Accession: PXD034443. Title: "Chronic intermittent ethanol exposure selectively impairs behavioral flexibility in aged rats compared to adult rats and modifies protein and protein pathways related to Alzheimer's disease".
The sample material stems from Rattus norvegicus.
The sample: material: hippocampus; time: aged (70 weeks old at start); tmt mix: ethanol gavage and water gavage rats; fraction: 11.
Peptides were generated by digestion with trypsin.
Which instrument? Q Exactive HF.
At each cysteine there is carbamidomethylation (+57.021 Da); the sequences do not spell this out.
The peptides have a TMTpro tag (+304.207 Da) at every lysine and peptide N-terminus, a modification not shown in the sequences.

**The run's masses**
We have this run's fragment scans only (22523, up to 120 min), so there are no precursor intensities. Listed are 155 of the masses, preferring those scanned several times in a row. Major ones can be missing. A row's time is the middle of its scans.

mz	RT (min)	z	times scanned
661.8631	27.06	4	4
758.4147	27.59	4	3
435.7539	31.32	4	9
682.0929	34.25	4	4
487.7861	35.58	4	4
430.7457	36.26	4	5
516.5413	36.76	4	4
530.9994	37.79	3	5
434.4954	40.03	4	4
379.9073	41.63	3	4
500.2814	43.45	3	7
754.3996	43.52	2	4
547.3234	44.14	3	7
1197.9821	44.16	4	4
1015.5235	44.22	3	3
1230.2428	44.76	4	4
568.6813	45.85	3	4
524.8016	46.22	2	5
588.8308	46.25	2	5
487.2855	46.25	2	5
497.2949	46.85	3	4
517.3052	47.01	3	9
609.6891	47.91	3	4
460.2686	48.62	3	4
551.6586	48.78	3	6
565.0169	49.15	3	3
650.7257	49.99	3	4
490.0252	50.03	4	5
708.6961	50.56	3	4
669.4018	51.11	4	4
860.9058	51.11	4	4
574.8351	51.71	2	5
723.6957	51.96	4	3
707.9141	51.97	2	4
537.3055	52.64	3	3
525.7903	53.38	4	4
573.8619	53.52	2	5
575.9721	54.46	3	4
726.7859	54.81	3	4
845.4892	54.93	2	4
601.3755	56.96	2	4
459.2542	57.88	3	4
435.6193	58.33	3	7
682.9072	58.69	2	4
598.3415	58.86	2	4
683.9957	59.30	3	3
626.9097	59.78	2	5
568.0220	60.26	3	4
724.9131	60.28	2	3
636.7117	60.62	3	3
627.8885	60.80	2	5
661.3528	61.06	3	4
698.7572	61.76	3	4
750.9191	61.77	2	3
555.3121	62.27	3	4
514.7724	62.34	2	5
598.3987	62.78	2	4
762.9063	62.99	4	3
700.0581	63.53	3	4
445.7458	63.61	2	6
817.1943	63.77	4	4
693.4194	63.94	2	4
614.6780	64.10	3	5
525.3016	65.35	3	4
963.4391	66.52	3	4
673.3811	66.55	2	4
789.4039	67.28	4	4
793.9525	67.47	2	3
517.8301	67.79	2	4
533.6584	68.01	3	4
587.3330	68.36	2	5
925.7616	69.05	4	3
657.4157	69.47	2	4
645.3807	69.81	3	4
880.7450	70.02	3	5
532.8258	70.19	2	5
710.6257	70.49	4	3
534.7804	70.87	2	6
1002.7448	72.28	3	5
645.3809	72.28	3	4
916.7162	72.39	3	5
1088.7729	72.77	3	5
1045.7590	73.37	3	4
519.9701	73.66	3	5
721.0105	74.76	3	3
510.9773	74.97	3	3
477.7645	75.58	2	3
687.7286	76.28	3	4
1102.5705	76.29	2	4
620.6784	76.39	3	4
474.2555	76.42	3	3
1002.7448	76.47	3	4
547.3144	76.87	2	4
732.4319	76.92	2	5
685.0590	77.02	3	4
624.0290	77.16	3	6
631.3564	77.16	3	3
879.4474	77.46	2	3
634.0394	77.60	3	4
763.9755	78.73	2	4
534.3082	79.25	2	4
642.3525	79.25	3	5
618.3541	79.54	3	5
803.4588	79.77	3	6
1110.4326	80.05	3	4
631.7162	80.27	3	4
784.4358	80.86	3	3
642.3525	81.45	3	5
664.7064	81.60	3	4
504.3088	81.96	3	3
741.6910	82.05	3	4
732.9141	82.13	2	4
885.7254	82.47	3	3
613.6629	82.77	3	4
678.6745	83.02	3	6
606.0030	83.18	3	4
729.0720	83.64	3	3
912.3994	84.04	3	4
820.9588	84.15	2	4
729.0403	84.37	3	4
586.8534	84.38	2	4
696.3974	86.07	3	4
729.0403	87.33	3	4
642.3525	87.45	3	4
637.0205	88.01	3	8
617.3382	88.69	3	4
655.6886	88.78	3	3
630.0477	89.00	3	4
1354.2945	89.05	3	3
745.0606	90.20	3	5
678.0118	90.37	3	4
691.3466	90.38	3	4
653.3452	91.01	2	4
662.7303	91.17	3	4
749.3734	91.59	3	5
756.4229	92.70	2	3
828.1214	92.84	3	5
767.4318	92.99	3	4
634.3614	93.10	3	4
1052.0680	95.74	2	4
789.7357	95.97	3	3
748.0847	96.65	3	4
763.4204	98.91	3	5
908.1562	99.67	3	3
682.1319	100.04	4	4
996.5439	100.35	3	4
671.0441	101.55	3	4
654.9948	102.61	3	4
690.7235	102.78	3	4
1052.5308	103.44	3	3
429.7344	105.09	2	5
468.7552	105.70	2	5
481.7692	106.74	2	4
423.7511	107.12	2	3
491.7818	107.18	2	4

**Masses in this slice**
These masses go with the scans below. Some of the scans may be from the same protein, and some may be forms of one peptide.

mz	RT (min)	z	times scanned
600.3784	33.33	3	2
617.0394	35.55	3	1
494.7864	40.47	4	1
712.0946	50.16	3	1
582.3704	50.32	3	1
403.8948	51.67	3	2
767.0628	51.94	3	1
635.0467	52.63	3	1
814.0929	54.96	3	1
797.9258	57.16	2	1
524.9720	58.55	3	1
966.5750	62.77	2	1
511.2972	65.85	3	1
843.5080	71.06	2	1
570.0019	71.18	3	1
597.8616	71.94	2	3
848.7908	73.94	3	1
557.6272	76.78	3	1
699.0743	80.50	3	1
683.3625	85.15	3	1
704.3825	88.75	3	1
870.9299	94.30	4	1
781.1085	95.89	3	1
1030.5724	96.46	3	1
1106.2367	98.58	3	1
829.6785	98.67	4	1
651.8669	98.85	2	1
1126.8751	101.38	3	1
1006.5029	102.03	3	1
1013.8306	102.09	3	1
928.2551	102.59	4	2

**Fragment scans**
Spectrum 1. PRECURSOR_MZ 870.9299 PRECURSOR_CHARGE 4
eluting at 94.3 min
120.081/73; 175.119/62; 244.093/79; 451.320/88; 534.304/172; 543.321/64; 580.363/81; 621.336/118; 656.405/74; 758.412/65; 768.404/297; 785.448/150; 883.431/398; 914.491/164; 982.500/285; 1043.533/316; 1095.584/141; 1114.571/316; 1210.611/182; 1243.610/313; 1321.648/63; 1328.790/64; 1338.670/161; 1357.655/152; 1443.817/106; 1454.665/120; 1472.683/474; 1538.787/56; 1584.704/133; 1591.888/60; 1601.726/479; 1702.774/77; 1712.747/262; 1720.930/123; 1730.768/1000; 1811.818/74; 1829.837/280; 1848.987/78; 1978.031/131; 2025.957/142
Peaks accounted for: 175.119 y1, 534.304 y4, 621.336 y5, 768.404 y6, 883.431 y7, 982.500 y8, 1095.584 y9, 1210.611 y10, 1338.670 y11, 1538.787 y13, 543.321 b2, 656.405 b3, 785.448 b4, 914.491 b5, 1043.533 b6, 1114.571 b7, 1243.610 b8, 1357.655 b9, 1472.683 b10, 1601.726 b11, 1730.768 b12, 1829.837 b13, 1321.648 y11-NH3, 1454.665 b10-H2O, 1584.704 b11-NH3, 1712.747 b12-H2O, 1811.818 b13-H2O, 2025.957 b15-H2O, 1702.774 a12, 244.093 internal EN, 120.081 F immonium
Interpretation: HTLEEEAENDEEVLTVQDLVDFSPVYR
Reliability: 99%
Not ruled out: n/a
Source protein: Exocyst complex component 6 (Exoc6, O54923)

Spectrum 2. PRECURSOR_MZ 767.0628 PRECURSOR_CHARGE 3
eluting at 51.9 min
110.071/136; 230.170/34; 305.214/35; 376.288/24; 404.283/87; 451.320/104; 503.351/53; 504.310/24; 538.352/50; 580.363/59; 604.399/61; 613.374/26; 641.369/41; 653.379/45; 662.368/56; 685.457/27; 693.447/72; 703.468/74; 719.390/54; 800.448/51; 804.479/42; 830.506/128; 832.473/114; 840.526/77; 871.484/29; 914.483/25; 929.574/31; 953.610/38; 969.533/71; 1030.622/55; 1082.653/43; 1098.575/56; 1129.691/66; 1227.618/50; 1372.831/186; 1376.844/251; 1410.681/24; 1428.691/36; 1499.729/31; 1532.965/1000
Peaks accounted for: 451.320 y1, 538.352 y2, 653.379 y3, 800.448 y4, 871.484 y5, 662.368 b3, 719.390 b4, 832.473 b5, 969.533 b6, 1098.575 b7, 1227.618 b8, 1428.691 b10, 1499.729 b11, 1410.681 b10-H2O, 804.479 a5, 110.071 H immonium, 305.214 intact tag
Interpretation: EIN(+0.98)GIHEESNAFDSK
Reliability: 95%
Not ruled out: n/a
Source protein: LIM domain 7 (Lmo7, A0ABK0LP56)

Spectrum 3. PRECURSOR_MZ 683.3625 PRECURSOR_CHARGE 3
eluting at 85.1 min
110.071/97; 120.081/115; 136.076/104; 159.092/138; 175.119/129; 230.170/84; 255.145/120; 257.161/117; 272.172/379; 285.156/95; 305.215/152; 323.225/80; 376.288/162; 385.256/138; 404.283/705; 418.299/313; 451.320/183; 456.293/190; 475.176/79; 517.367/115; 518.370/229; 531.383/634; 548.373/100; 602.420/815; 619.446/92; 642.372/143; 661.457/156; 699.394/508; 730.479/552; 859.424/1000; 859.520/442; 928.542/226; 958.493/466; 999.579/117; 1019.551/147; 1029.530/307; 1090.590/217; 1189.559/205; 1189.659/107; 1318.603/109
Peaks accounted for: 175.119 y1, 272.172 y2, 385.256 y3, 456.293 y4, 642.372 y5, 699.394 y6, 859.424 y7, 958.493 y8, 1029.530 y9, 1189.559 y10, 1318.603 y11, 418.299 b1, 531.383 b2, 602.420 b3, 730.479 b4, 859.520 b5, 1019.551 b6, 1090.590 b7, 1189.659 b8, 255.145 y2-NH3, 475.176 internal CGWA, 159.092 W immonium, 305.215 intact tag
Interpretation: LLAQECAVCGWALPR
Reliability: 99%
Not ruled out: n/a
Source protein: RBR-type E3 ubiquitin transferase (Rnf31, E9PU29)

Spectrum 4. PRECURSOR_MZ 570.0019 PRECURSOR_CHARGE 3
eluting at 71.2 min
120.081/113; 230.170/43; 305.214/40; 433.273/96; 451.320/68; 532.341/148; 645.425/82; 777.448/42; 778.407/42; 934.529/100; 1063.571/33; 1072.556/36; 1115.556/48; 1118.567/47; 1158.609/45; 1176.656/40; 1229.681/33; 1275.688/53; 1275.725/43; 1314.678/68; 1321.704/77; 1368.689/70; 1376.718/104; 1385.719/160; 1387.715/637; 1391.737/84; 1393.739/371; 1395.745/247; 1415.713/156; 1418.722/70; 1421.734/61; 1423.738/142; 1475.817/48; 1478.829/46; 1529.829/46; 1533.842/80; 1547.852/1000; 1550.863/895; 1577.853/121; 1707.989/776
Peaks accounted for: 451.320 y1, 1063.571 y6, 1176.656 y7, 1275.725 y8, 433.273 b1, 532.341 b2, 645.425 b3, 1158.609 b7, 1707.989 p, 120.081 F immonium, 305.214 intact tag
Interpretation: QVLESFQVK + a sodium ion in place of a proton (+21.982 Da) (site open)
Reliability: 40%
Not ruled out: n/a
Source protein: CD9 antigen (Cd9, P40241), if the peptide is right

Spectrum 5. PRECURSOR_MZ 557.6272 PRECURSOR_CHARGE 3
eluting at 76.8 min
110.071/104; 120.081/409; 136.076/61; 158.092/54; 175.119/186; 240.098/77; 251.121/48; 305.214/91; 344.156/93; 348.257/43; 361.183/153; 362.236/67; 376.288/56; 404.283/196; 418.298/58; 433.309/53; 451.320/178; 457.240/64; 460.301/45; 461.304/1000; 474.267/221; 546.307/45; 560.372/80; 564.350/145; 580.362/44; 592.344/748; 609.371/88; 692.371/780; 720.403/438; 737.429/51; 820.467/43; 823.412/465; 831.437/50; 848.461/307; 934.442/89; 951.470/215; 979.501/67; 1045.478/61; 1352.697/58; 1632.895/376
Peaks accounted for: 175.119 y1, 361.183 y3, 474.267 y4, 692.371 y6, 823.412 y7, 951.470 y8, 404.283 b1, 461.304 b2, 592.344 b3, 720.403 b4, 848.461 b5, 979.501 b6, 158.092 y1-NH3, 344.156 y3-NH3, 457.240 y4-NH3, 934.442 y8-NH3, 831.437 b5-NH3, 376.288 a1, 433.309 a2, 564.350 a3, 820.467 a5, 120.081 F immonium, 305.214 intact tag
Interpretation: VGMQQMFALGER
Reliability: 99%
Not ruled out: n/a
Source protein: Lysophosphatidic acid phosphatase type 6 (Acp6, F6Q1U6)

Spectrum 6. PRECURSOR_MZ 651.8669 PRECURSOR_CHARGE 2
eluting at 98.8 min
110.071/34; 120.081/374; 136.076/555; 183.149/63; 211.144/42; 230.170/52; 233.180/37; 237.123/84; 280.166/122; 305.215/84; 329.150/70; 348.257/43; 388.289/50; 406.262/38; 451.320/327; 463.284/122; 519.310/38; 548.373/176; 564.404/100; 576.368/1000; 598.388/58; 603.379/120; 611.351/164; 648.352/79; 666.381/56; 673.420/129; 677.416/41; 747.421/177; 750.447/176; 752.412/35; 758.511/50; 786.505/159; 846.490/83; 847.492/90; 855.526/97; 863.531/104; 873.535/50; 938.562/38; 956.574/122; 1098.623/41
Peaks accounted for: 329.150 y2, 406.262 b1, 463.284 b2, 576.368 b3, 673.420 b4, 786.505 b5, 873.535 b6, 855.526 b6-H2O, 956.574 b7-H2O, 548.373 a3, 758.511 a5, 183.149 internal LP-CO, 211.144 internal LP, 120.081 F immonium, 136.076 Y immonium, 305.215 intact tag
Interpretation: TGLPLSTYF
Reliability: 50%
Not ruled out: TGLPISTYF, probability 50%
Source protein: Glycerol kinase (Gk, Q63060)

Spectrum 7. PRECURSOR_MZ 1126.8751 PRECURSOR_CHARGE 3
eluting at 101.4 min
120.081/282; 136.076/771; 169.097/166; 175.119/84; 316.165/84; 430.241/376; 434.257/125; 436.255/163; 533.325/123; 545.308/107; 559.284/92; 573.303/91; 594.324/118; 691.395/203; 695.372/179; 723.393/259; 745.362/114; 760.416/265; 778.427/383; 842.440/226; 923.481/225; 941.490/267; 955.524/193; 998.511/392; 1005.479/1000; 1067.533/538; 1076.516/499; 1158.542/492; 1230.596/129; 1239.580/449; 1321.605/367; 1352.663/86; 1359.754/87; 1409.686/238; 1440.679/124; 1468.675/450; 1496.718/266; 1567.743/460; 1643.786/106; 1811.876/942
Peaks accounted for: 175.119 y1, 430.241 y4, 559.284 y5, 745.362 y6, 1005.479 y8, 1076.516 y9, 1239.580 y10, 1352.663 y11, 1409.686 y12, 1496.718 y13, 1643.786 y14, 1811.876 y16, 434.257 b1, 533.325 b2, 691.395 b4, 778.427 b5, 941.490 b6, 998.511 b7, 1158.542 b8, 1321.605 b9, 1468.675 b10, 1567.743 b11, 316.165 y3-NH3, 760.416 b5-H2O, 923.481 b6-H2O, 1440.679 a10, 169.097 internal PA, 573.303 internal PAFSGL, 120.081 F immonium, 136.076 Y immonium
Interpretation: EVGTSYGCYFVPAFSGLYAPYWEPSAR
Reliability: 99%
Not ruled out: n/a
Source protein: Glycerol kinase (Gk, Q63060)

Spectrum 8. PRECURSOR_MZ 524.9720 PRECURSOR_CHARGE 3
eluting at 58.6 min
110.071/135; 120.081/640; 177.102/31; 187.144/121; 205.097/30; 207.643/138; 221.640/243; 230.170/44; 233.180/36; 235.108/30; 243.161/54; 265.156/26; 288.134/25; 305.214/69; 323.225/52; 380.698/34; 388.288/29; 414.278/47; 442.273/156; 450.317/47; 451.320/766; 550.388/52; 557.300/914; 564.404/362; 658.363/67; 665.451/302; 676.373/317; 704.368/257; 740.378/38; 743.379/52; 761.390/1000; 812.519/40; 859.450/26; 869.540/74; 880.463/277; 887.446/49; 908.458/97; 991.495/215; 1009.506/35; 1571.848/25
Peaks accounted for: 451.320 y1, 564.404 y2, 665.451 y3, 812.519 y4, 869.540 y5, 442.273 b1, 221.640 b1++, 557.300 b2, 704.368 b3, 761.390 b4, 908.458 b5, 1009.506 b6, 743.379 b4-H2O, 991.495 b6-H2O, 414.278 a1, 676.373 a3, 880.463 a5, 177.102 internal FG-CO, 205.097 internal FG, 110.071 H immonium, 120.081 F immonium, 305.214 intact tag
Interpretation: HDFGFTIK
Reliability: 99%
Not ruled out: n/a
Source protein: LIM domain 7 (Lmo7, A0ABK0LP56)

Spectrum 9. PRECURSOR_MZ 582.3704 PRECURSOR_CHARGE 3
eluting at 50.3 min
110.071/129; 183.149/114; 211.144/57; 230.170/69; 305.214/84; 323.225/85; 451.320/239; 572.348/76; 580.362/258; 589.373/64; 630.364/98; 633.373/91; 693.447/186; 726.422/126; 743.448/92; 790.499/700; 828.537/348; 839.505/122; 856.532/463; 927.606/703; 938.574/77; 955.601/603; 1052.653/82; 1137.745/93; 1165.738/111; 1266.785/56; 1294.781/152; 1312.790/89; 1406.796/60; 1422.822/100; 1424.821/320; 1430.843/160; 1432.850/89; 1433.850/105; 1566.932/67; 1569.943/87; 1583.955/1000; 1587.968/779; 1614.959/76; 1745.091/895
Peaks accounted for: 451.320 y1, 580.362 y2, 693.447 y3, 790.499 y4, 589.373 b2, 743.448 b4, 856.532 b5, 955.601 b6, 1052.653 b7, 1165.738 b8, 1294.781 b9, 1266.785 y9-H2O, 572.348 b2-NH3, 726.422 b4-NH3, 839.505 b5-NH3, 938.574 b6-NH3, 828.537 a5, 927.606 a6, 1137.745 a8, 1745.091 p, 305.214 intact tag
Interpretation: RQPGLVPLEK
Reliability: 99%
Not ruled out: n/a
Source protein: Nuclear pore complex protein Nup98-Nup96 (Nup98, P49793)

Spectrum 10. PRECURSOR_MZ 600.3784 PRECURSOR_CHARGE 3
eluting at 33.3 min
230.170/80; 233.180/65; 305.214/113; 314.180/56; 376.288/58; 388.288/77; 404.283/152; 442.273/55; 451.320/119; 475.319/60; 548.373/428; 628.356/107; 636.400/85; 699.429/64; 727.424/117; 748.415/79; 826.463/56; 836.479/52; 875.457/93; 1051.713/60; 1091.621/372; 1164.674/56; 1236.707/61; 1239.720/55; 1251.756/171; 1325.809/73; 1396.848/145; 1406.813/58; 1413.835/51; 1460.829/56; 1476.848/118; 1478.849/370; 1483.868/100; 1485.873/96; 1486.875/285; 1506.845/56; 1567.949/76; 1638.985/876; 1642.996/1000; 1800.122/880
Peaks accounted for: 451.320 y1, 548.373 y2, 1051.713 y4, 442.273 y7+++, 404.283 b1, 475.319 b2, 748.415 b5, 1251.756 b7, 376.288 a1, 305.214 intact tag
Interpretation: VASGEAKPK
Reliability: 99%
Not ruled out: n/a
Source protein: Histone H1.5 (H1-5, D3ZBN0)

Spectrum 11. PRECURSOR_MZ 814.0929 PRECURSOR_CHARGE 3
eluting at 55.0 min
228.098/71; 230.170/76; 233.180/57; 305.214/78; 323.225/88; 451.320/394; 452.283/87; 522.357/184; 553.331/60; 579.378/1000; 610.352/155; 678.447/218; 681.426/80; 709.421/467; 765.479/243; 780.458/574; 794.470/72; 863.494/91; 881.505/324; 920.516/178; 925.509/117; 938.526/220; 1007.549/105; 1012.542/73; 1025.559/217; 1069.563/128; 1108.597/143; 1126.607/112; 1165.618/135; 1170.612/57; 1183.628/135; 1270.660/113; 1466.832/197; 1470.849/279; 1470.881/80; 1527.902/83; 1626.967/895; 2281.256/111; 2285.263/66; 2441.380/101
Peaks accounted for: 451.320 y1, 522.357 y2, 579.378 y3, 678.447 y4, 765.479 y5, 925.509 y6, 1012.542 y7, 1069.563 y8, 1170.612 y9, 452.283 b1, 553.331 b2, 610.352 b3, 709.421 b4, 780.458 b5, 881.505 b6, 938.526 b7, 1025.559 b8, 1126.607 b9, 1183.628 b10, 1270.660 b11, 863.494 b6-H2O, 920.516 b7-H2O, 1007.549 b8-H2O, 1108.597 b9-H2O, 1165.618 b10-H2O, 681.426 a4, 305.214 intact tag
Interpretation: FTGVATGSTGSTGSCSVGAK
Reliability: 99%
Not ruled out: n/a
Source protein: Tousled-like kinase 1 (Tlk1, A0A096MJL4)

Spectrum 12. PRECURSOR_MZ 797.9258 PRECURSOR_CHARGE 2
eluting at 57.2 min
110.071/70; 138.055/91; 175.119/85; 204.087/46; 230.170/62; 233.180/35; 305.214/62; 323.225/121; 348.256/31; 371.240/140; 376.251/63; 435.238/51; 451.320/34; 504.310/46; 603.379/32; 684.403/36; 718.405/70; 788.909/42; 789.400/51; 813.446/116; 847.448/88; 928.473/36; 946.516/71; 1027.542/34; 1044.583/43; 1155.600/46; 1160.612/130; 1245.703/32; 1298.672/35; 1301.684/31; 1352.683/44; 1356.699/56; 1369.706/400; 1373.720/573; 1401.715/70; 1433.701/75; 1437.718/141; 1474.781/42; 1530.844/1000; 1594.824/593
Peaks accounted for: 175.119 y1, 435.238 y3, 376.251 b1, 504.310 b2, 603.379 b3, 718.405 b4, 847.448 b5, 946.516 b6, 1160.612 b8, 371.240 y3-CH4SO, 684.403 y6-CH4SO, 813.446 y7-CH4SO, 928.473 y8-CH4SO, 1027.542 y9-CH4SO, 1155.600 y10-CH4SO, 348.256 a1, 305.214 intact tag
Interpretation: AQVDEVVDIM(+15.99)R
Reliability: 99%
Not ruled out: n/a
Source protein: Vesicle-associated membrane protein 2 (Vamp2, P63045)

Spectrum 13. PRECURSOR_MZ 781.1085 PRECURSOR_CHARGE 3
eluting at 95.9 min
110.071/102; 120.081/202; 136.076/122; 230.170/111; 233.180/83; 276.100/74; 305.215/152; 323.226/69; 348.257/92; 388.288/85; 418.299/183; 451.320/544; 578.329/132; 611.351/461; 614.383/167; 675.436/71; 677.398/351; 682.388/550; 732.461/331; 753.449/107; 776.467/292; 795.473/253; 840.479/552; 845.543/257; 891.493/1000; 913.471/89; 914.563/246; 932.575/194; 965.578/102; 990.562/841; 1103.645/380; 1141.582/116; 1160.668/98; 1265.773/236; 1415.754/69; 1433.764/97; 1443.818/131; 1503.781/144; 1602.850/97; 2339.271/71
Peaks accounted for: 451.320 y1, 611.351 y2, 682.388 y3, 795.473 y4, 965.578 y6, 418.299 b1, 578.329 b2, 677.398 b3, 776.467 b4, 891.493 b5, 990.562 b6, 1103.645 b7, 1160.668 b8, 1433.764 b11, 1415.754 b11-H2O, 305.215 intact tag
Interpretation: LCVVDVIGSEGLLACK
Reliability: 99%
Not ruled out: n/a
Source protein: AP-4 complex subunit epsilon (Ap4e1, A0ABK0M9P9)
Likely interfering peptide: VTQVLSLGADVLPEYK (3+), giving 614.383 y2, 732.461 b4, 840.479 y4, 845.543 b5, 932.575 b6

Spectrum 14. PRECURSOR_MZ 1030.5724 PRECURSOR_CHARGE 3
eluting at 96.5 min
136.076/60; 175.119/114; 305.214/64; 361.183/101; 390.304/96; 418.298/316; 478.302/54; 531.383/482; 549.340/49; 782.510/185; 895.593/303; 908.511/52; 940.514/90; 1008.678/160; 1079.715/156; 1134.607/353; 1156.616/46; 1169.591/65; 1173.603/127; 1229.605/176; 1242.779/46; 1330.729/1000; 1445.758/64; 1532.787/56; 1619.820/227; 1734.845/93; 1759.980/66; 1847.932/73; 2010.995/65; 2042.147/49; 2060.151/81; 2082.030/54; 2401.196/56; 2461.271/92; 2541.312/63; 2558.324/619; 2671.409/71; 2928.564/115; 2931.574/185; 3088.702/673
Peaks accounted for: 175.119 y1, 361.183 y3, 908.511 y5, 1134.607 y7, 1330.729 y9, 1445.758 y10, 1532.787 y11, 1619.820 y12, 1734.845 y13, 1847.932 y14, 2010.995 y15, 2082.030 y16, 418.298 b1, 531.383 b2, 782.510 b5, 895.593 b6, 1008.678 b7, 1079.715 b8, 1242.779 b9, 1759.980 b14, 2541.312 y21-H2O, 390.304 a1, 478.302 internal PPGLL, 549.340 internal PPGLLA, 136.076 Y immonium, 305.214 intact tag
Interpretation: ILPPGLLAYLDSSDPVPEKDADR
Reliability: 99%
Not ruled out: n/a
Source protein: DnaJ heat shock protein family (Hsp40) member C13 (Dnajc13, A0A8I6AFJ7)

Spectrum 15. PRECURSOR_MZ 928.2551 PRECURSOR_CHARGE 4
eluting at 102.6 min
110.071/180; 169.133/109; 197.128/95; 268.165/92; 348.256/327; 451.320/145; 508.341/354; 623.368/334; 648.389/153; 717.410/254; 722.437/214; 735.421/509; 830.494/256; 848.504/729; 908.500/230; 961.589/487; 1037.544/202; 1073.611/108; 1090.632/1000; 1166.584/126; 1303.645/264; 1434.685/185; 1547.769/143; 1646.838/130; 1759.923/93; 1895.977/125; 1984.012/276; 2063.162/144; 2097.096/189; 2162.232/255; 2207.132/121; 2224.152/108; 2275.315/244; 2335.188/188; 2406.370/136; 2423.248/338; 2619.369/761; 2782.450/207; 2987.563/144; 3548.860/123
Peaks accounted for: 451.320 y1, 508.341 y2, 623.368 y3, 722.437 y4, 908.500 y6, 1037.544 y7, 1166.584 y8, 1303.645 y9, 1434.685 y10, 1547.769 y11, 1646.838 y12, 1759.923 y13, 1984.012 y15, 2097.096 y16, 648.389 b3, 735.421 b4, 848.504 b5, 961.589 b6, 1090.632 b7, 2207.132 y17-H2O, 2335.188 y18-H2O, 717.410 b4-H2O, 830.494 b5-H2O, 1073.611 b17-NH3++, 169.133 internal PV-CO, 197.128 internal PV, 268.165 internal PVA, 110.071 H immonium
Interpretation: TIESILEPVAQQISHLVIMHEEGEVDGK
Reliability: 99%
Not ruled out: n/a
Source protein: Vinculin (Vcl, P85972)

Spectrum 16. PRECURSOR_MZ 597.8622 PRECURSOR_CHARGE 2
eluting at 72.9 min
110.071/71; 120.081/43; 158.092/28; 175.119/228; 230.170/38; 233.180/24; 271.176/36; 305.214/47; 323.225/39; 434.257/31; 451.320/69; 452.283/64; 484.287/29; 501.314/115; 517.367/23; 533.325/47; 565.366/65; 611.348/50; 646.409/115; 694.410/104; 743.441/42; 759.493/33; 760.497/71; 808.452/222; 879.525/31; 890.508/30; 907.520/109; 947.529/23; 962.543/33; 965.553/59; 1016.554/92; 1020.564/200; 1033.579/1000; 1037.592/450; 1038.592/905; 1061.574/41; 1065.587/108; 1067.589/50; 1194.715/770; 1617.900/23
Peaks accounted for: 175.119 y1, 743.441 y6, 452.283 b1, 565.366 b2, 808.452 b4, 907.520 b5, 158.092 y1-NH3, 271.176 y2-NH3, 484.287 y4-H2O, 879.525 a5, 1194.715 p, 120.081 F immonium, 305.214 intact tag
Interpretation: FLQDVIR
Reliability: 95%
Not ruled out: n/a
Source protein: Zinc finger, DBF-type containing 2 (Zdbf2, D4A582)

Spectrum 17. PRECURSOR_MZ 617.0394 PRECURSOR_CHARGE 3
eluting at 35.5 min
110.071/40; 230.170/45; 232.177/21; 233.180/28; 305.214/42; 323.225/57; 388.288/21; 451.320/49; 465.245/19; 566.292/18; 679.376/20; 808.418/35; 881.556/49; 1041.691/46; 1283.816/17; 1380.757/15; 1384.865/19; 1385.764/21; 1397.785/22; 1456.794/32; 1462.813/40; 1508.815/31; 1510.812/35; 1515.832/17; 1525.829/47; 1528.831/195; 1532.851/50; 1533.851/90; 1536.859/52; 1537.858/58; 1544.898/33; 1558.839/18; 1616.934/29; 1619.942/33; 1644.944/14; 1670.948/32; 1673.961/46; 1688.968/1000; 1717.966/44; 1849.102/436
Peaks accounted for: 451.320 y1, 1041.691 y4, 1283.816 y6, 1384.865 y7, 465.245 b1, 566.292 b2, 679.376 b3, 808.418 b4, 1849.102 p, 305.214 intact tag
Interpretation: CTLEGTKK
Reliability: 90%
Not ruled out: n/a
Source protein: SPARC (Sparc, P16975)

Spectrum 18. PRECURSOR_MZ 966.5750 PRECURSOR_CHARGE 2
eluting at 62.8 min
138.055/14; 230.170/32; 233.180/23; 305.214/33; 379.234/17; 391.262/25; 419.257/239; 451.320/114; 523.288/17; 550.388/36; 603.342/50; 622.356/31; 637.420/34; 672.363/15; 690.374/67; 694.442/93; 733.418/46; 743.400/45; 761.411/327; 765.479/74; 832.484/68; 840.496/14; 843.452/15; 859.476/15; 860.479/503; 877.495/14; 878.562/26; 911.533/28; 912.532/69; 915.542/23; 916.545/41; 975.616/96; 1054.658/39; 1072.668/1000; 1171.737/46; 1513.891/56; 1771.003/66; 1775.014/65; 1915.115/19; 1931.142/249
Peaks accounted for: 451.320 y1, 550.388 y2, 637.420 y3, 694.442 y4, 765.479 y5, 878.562 y6, 975.616 y7, 1072.668 y8, 1171.737 y9, 1513.891 y13, 419.257 b1, 603.342 b3, 690.374 b4, 761.411 b5, 860.479 b6, 1054.658 y8-H2O, 672.363 b4-H2O, 743.400 b5-H2O, 843.452 b6-NH3, 391.262 a1, 733.418 a5, 832.484 a6, 379.234 internal PPLA, 523.288 internal PPLAGS, 305.214 intact tag
Interpretation: NPSSAVPPLAGSVK
Reliability: 99%
Not ruled out: n/a
Source protein: LIM domain 7 (Lmo7, A0ABK0LP56)

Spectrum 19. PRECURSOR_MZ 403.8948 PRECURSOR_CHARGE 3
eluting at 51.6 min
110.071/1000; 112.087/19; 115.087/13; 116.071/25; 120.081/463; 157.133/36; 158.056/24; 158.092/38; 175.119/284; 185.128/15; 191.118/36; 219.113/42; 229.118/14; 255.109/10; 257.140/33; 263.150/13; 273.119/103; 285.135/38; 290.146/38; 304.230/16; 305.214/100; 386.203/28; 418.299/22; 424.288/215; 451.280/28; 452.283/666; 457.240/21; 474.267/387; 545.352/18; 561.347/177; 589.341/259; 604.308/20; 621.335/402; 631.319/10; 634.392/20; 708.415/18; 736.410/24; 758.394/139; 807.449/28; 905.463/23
Peaks accounted for: 175.119 y1, 290.146 y2, 474.267 y4, 621.335 y5, 758.394 y6, 452.283 b1, 589.341 b2, 736.410 b3, 807.449 b4, 158.092 y1-NH3, 273.119 y2-NH3, 386.203 y3-NH3, 457.240 y4-NH3, 604.308 y5-NH3, 424.288 a1, 561.347 a2, 708.415 a3, 157.133 internal AI-CO, 185.128 internal AI, 191.118 internal FA-CO, 219.113 internal FA, 229.118 internal ID, 257.140 internal HF-CO, 285.135 internal HF, 110.071 H immonium, 112.087 R-NH3 immonium, 120.081 F immonium, 305.214 intact tag
Interpretation: FHFAIDR
Reliability: 99%
Not ruled out: n/a
Source protein: 5-oxoprolinase (Oplah, P97608)

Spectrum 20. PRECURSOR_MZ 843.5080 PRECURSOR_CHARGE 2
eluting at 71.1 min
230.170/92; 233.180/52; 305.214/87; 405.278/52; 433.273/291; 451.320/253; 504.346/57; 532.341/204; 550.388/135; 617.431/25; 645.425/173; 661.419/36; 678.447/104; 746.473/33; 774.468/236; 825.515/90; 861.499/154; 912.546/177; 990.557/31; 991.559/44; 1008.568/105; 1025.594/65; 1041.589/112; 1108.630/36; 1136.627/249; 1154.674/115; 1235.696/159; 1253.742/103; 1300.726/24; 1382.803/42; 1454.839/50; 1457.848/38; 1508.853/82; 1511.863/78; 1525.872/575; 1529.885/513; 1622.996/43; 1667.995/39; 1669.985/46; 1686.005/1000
Peaks accounted for: 451.320 y1, 550.388 y2, 678.447 y3, 825.515 y4, 912.546 y5, 1041.589 y6, 1154.674 y7, 1253.742 y8, 433.273 b1, 532.341 b2, 645.425 b3, 774.468 b4, 861.499 b5, 1008.568 b6, 1136.627 b7, 1235.696 b8, 661.419 y3-NH3, 990.557 b6-H2O, 405.278 a1, 504.346 a2, 617.431 a3, 746.473 a4, 1108.630 a7, 1686.005 p, 305.214 intact tag
Interpretation: QVLESFQVK
Reliability: 99%
Not ruled out: n/a
Source protein: CD9 antigen (Cd9, P40241)

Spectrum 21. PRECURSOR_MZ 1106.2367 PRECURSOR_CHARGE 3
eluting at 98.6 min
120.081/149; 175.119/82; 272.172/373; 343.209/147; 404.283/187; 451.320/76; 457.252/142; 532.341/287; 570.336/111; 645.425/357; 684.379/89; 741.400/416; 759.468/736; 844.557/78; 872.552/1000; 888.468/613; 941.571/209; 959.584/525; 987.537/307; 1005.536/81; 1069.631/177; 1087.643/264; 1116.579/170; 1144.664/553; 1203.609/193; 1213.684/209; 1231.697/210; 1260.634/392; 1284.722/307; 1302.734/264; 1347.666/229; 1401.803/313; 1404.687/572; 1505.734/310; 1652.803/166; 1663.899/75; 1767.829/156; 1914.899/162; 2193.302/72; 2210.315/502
Peaks accounted for: 175.119 y1, 272.172 y2, 343.209 y3, 457.252 y4, 570.336 y5, 684.379 y6, 741.400 y7, 888.468 y8, 987.537 y9, 1116.579 y10, 1203.609 y11, 1260.634 y12, 1347.666 y13, 1404.687 y14, 1505.734 y15, 1652.803 y16, 1767.829 y17, 1914.899 y18, 404.283 b1, 532.341 b2, 645.425 b3, 759.468 b4, 872.552 b5, 959.584 b6, 1087.643 b7, 1144.664 b8, 1231.697 b9, 1302.734 b10, 1401.803 b11, 1663.899 b13, 941.571 b6-H2O, 1069.631 b7-H2O, 1213.684 b9-H2O, 1284.722 b10-H2O, 844.557 a5, 120.081 F immonium
Interpretation: VQINLSQGSAVFDFTGSGSEVFGNLNAPR picked at isotope +1
Reliability: 99%
Not ruled out: n/a
Source protein: 5-oxoprolinase (Oplah, P97608)

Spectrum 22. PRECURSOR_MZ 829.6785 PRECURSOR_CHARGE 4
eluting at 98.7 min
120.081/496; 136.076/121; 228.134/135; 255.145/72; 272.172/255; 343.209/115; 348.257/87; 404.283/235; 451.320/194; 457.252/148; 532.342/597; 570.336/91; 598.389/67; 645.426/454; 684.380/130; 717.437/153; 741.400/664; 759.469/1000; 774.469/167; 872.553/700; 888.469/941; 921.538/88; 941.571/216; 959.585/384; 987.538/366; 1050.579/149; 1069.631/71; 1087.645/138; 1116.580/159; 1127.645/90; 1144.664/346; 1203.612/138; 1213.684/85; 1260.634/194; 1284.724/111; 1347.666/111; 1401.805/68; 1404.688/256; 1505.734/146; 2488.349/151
Peaks accounted for: 272.172 y2, 343.209 y3, 457.252 y4, 570.336 y5, 684.380 y6, 741.400 y7, 888.469 y8, 987.538 y9, 1116.580 y10, 1203.612 y11, 1260.634 y12, 1347.666 y13, 1404.688 y14, 1505.734 y15, 404.283 b1, 532.342 b2, 645.426 b3, 759.469 b4, 872.553 b5, 959.585 b6, 1087.645 b7, 1144.664 b8, 1401.805 b11, 255.145 y2-NH3, 941.571 b6-H2O, 1069.631 b7-H2O, 1127.645 b8-NH3, 1213.684 b9-H2O, 1284.724 b10-H2O, 228.134 internal IN, 120.081 F immonium
Interpretation: VQINLSQGSAVFDFTGSGSEVFGNLNAPR
Reliability: 99%
Not ruled out: n/a
Source protein: 5-oxoprolinase (Oplah, P97608)

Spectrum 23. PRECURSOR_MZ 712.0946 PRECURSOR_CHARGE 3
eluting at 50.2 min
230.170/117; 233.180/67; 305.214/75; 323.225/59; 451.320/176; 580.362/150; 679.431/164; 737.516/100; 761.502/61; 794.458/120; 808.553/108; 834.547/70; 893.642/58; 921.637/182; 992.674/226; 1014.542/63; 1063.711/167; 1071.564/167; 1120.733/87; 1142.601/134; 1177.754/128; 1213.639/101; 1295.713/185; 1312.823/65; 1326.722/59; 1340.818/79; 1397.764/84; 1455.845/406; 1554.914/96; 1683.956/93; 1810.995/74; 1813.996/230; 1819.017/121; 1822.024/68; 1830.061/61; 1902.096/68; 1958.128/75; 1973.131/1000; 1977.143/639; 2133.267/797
Peaks accounted for: 451.320 y1, 580.362 y2, 679.431 y3, 794.458 y4, 1014.542 y6, 1071.564 y7, 1142.601 y8, 1213.639 y9, 1326.722 y10, 1397.764 y11, 737.516 b1, 808.553 b2, 921.637 b3, 992.674 b4, 1063.711 b5, 1120.733 b6, 1177.754 b7, 1340.818 b8, 1455.845 b9, 1554.914 b10, 1683.956 b11, 893.642 a3, 1312.823 a8, 305.214 intact tag
Interpretation: KALAAGGYDVEK
Reliability: 99%
Not ruled out: n/a
Source protein: Histone H1.5 (H1-5, D3ZBN0)

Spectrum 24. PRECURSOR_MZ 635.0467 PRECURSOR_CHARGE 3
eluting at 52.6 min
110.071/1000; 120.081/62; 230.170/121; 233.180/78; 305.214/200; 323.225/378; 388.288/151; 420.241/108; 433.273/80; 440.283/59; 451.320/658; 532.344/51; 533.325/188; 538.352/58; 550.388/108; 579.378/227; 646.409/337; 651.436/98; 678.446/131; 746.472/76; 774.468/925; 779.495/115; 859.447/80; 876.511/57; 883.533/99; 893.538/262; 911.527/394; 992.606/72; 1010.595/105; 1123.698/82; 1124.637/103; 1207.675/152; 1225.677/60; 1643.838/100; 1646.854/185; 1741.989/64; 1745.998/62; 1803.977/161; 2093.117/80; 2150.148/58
Peaks accounted for: 451.320 y1, 579.378 y2, 678.446 y3, 779.495 y4, 893.538 y5, 992.606 y6, 420.241 b1, 533.325 b2, 646.409 b3, 774.468 b4, 911.527 b5, 1010.595 b6, 1124.637 b7, 1225.677 b8, 876.511 y5-NH3, 1207.675 b8-H2O, 746.472 a4, 883.533 a5, 110.071 H immonium, 305.214 intact tag
Interpretation: DLLQHVNTVQK
Reliability: 99%
Not ruled out: n/a
Source protein: Monoglyceride lipase (Mgll, Q8R431)

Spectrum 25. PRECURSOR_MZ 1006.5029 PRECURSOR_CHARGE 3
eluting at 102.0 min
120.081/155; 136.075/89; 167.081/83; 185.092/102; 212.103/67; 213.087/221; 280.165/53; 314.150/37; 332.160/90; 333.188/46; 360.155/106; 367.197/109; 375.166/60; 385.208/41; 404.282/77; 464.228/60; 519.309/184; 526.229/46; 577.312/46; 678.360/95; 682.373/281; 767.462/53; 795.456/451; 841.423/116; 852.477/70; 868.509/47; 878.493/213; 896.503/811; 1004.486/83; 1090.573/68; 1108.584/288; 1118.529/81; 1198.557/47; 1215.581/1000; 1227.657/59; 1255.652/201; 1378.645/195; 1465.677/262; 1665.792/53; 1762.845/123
Peaks accounted for: 333.188 y3, 464.228 y4, 577.312 y5, 678.360 y6, 841.423 y7, 1004.486 y8, 1118.529 y9, 1215.581 y10, 1378.645 y11, 1465.677 y12, 1665.792 y14, 1762.845 y15, 404.282 b1, 519.309 b2, 682.373 b3, 795.456 b4, 896.503 b5, 1108.584 b7, 1255.652 b8, 1198.557 y10-NH3, 878.493 b5-H2O, 1090.573 b7-H2O, 767.462 a4, 868.509 a5, 1227.657 a8, 167.081 internal PS-H2O, 185.092 internal PS, 212.103 internal PN, 213.087 internal PD, 314.150 internal FPS-H2O, 332.160 internal FPS, 360.155 internal PDF, 375.166 internal YPN, 385.208 internal PSLS, 120.081 F immonium, 136.075 Y immonium
Interpretation: VDYLTPDFPSLSYPNYYTLMTGR
Reliability: 99%
Not ruled out: n/a
Source protein: Glycerophosphocholine cholinephosphodiesterase ENPP6 (Enpp6, B0BND0)

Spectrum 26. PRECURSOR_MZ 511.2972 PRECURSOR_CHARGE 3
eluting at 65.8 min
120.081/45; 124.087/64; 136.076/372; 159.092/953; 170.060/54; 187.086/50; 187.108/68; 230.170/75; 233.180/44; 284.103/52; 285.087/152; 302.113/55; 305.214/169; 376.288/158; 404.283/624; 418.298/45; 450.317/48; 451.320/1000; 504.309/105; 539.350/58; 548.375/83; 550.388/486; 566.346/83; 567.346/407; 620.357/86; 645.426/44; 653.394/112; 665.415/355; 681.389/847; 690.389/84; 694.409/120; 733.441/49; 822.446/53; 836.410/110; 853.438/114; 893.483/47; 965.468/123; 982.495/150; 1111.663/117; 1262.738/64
Peaks accounted for: 451.320 y1, 566.346 y2, 504.309 b2, 690.389 b3, 136.076 Y immonium, 159.092 W immonium, 305.214 intact tag
Interpretation: AQWYLDK
Reliability: 95%
Not ruled out: n/a
Source protein: Exonuclease 3'-5' domain-containing protein 2 (Exd2, B2GUW4)

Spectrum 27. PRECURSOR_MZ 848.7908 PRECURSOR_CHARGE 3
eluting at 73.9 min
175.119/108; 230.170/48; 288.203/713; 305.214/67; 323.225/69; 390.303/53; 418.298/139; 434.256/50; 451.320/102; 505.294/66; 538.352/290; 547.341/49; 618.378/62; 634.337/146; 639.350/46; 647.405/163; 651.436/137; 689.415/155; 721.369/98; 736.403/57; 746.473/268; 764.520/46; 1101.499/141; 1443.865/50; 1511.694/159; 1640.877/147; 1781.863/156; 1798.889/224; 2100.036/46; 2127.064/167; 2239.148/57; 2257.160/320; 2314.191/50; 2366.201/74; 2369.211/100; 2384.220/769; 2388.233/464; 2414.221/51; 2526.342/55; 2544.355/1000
Peaks accounted for: 175.119 y1, 288.203 y2, 1101.499 y10, 1798.889 y16, 2127.064 y20, 418.298 b1, 647.405 b4, 746.473 b5, 1443.865 b11, 2257.160 b19, 1781.863 y16-NH3, 2239.148 b19-H2O, 390.303 a1, 2544.355 p, 305.214 intact tag
Interpretation: LGTAVPPISFRPGPCSEADLR
Reliability: 90%
Not ruled out: n/a
Source protein: LIM domain 7 (Lmo7, A0ABK0LP56)

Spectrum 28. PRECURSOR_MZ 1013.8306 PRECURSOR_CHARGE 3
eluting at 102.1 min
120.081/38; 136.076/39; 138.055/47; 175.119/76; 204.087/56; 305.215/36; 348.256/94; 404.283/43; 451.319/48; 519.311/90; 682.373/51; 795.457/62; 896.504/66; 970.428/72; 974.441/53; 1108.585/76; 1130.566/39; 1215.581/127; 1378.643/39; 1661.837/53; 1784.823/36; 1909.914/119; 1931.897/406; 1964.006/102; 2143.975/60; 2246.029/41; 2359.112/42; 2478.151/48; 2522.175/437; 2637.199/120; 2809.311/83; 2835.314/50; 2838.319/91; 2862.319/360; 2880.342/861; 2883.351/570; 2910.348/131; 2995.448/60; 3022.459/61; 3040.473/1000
Peaks accounted for: 175.119 y1, 1215.581 y10, 1378.643 y11, 1909.914 y16, 2143.975 y18, 404.283 b1, 519.311 b2, 682.373 b3, 795.457 b4, 896.504 b5, 1130.566 b7, 1661.837 b12, 120.081 F immonium, 136.076 Y immonium, 305.215 intact tag
Interpretation: VDYLTPDFPSLSYPNYYTLMTGR with a sodium ion in place of a proton (+21.982 Da); the site is not settled
Reliability: 40%
Not ruled out: n/a
Source protein: Glycerophosphocholine cholinephosphodiesterase ENPP6 (Enpp6, B0BND0), if the peptide is right

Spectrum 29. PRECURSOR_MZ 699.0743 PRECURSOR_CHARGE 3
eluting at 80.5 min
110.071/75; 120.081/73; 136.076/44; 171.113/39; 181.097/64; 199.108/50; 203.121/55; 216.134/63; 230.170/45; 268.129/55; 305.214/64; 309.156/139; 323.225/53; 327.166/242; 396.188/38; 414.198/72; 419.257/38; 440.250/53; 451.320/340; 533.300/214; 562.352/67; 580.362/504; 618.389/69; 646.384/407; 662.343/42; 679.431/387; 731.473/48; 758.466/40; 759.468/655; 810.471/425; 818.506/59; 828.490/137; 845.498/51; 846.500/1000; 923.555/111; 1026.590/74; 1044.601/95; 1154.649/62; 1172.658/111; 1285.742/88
Peaks accounted for: 451.320 y1, 580.362 y2, 679.431 y3, 810.471 y4, 923.555 y5, 419.257 b1, 533.300 b2, 646.384 b3, 759.468 b4, 846.500 b5, 1044.601 b7, 1172.658 b8, 1285.742 b9, 562.352 y2-H2O, 828.490 b5-H2O, 1026.590 b7-H2O, 1154.649 b8-H2O, 618.389 a3, 731.473 a4, 818.506 a5, 171.113 internal PT-CO, 181.097 internal PT-H2O, 199.108 internal PT, 309.156 internal PTQ-H2O, 327.166 internal PTQ, 414.198 internal SPTQ, 440.250 internal PTQI, 305.214 intact tag
Interpretation: NNLLSPTQIMVEK
Reliability: 99%
Not ruled out: n/a
Source protein: RCC1 and BTB domain-containing protein 1 (Rcbtb1, A6KHE8)

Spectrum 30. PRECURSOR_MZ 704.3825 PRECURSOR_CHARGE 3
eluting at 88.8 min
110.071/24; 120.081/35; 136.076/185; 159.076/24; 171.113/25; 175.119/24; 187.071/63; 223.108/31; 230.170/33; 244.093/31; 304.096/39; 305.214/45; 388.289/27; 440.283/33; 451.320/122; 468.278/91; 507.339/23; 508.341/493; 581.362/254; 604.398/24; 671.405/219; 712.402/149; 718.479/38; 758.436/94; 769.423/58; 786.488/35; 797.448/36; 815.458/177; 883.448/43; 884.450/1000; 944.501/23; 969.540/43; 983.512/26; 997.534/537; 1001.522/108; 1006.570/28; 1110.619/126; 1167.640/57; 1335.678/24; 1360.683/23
Peaks accounted for: 451.320 y1, 508.341 y2, 671.405 y3, 758.436 y4, 815.458 y5, 944.501 y6, 1001.522 y7, 468.278 b1, 581.362 b2, 712.402 b3, 769.423 b4, 884.450 b5, 997.534 b6, 1110.619 b7, 1167.640 b8, 797.448 y5-H2O, 983.512 y7-H2O, 440.283 a1, 969.540 a6, 159.076 internal GE-CO, 171.113 internal LG, 187.071 internal GE, 244.093 internal GEG, 304.096 internal MGD, 136.076 Y immonium, 305.214 intact tag
Interpretation: YLMGDLLGEGSYGK
Reliability: 99%
Not ruled out: n/a
Source protein: Serine/threonine-protein kinase STK11 (Stk11, D4AE59)

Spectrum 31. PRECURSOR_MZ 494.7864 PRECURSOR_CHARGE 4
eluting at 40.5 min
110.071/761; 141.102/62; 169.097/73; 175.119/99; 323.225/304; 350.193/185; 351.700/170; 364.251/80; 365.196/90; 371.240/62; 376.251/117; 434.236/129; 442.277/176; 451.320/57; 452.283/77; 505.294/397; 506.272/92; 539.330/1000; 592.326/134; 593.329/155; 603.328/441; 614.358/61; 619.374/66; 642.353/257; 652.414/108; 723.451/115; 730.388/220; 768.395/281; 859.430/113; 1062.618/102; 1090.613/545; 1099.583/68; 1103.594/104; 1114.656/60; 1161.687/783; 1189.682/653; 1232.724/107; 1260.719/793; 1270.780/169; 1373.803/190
Peaks accounted for: no assignments
Interpretation: none found

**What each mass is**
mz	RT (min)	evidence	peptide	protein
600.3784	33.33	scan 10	VASGEAKPK	H1-5
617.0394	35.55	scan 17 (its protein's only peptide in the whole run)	CTLEGTKK	Sparc (rests on one peptide)
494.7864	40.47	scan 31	no label	-
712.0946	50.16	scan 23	KALAAGGYDVEK	H1-5
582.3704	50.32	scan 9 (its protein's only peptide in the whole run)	RQPGLVPLEK	Nup98 (rests on one peptide)
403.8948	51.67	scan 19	FHFAIDR	Oplah
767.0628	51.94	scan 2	EIN(+0.98)GIHEESNAFDSK	Lmo7
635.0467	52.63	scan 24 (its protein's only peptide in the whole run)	DLLQHVNTVQK	Mgll (rests on one peptide)
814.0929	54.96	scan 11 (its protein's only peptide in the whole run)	FTGVATGSTGSTGSCSVGAK	Tlk1 (rests on one peptide)
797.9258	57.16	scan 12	AQVDEVVDIM(+15.99)R	Vamp2
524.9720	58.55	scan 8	HDFGFTIK	Lmo7
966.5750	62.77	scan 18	NPSSAVPPLAGSVK	Lmo7
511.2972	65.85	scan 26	AQWYLDK	Exd2
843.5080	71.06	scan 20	QVLESFQVK	Cd9
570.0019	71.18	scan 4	QVLESFQVK with a sodium ion in place of a proton (+21.982 Da) (unlocalised) (only a guess)	Cd9, if the peptide is right
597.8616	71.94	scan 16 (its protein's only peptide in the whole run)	FLQDVIR	Zdbf2 (rests on one peptide)
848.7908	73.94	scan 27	LGTAVPPISFRPGPCSEADLR	Lmo7
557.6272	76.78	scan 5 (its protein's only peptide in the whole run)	VGMQQMFALGER	Acp6 (rests on one peptide)
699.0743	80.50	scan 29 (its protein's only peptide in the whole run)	NNLLSPTQIMVEK	Rcbtb1 (rests on one peptide)
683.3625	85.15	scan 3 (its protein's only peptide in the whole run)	LLAQECAVCGWALPR	Rnf31 (rests on one peptide)
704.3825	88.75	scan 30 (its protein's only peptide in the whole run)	YLMGDLLGEGSYGK	Stk11 (rests on one peptide)
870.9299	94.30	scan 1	HTLEEEAENDEEVLTVQDLVDFSPVYR	Exoc6
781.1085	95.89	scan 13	LCVVDVIGSEGLLACK	Ap4e1
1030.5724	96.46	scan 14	ILPPGLLAYLDSSDPVPEKDADR	Dnajc13
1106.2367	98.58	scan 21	VQINLSQGSAVFDFTGSGSEVFGNLNAPR picked at isotope +1	Oplah
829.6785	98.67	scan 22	VQINLSQGSAVFDFTGSGSEVFGNLNAPR	Oplah
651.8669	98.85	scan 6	TGLPLSTYF (I or L uncertain)	Gk
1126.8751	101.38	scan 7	EVGTSYGCYFVPAFSGLYAPYWEPSAR	Gk
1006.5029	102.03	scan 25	VDYLTPDFPSLSYPNYYTLMTGR	Enpp6
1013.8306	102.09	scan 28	VDYLTPDFPSLSYPNYYTLMTGR and a sodium ion in place of a proton (+21.982 Da), position not fixed by the fragments (only a guess)	Enpp6, if the peptide is right
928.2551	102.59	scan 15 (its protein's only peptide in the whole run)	TIESILEPVAQQISHLVIMHEEGEVDGK	Vcl (rests on one peptide)

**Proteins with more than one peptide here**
- Scans 2, 8, 18 and 27: 4 peptides of LIM domain 7 (Lmo7, A0ABK0LP56). These scans cover residues 598-618, 1080-1087, 1196-1210 and 1614-1627 of its 1729 residues.
- Scans 6 and 7: 2 peptides of Glycerol kinase (Gk, Q63060). These scans cover residues 141-149 and 357-383 of its 559 residues.
- Scans 10 and 23: 2 peptides of Histone H1.5 (H1-5, D3ZBN0). These scans cover residues 63-74 and 110-118 of its 222 residues.
- Scans 19, 21 and 22: 2 peptides of 5-oxoprolinase (Oplah, P97608). These scans cover residues 8-14 and 1000-1028 of its 1288 residues.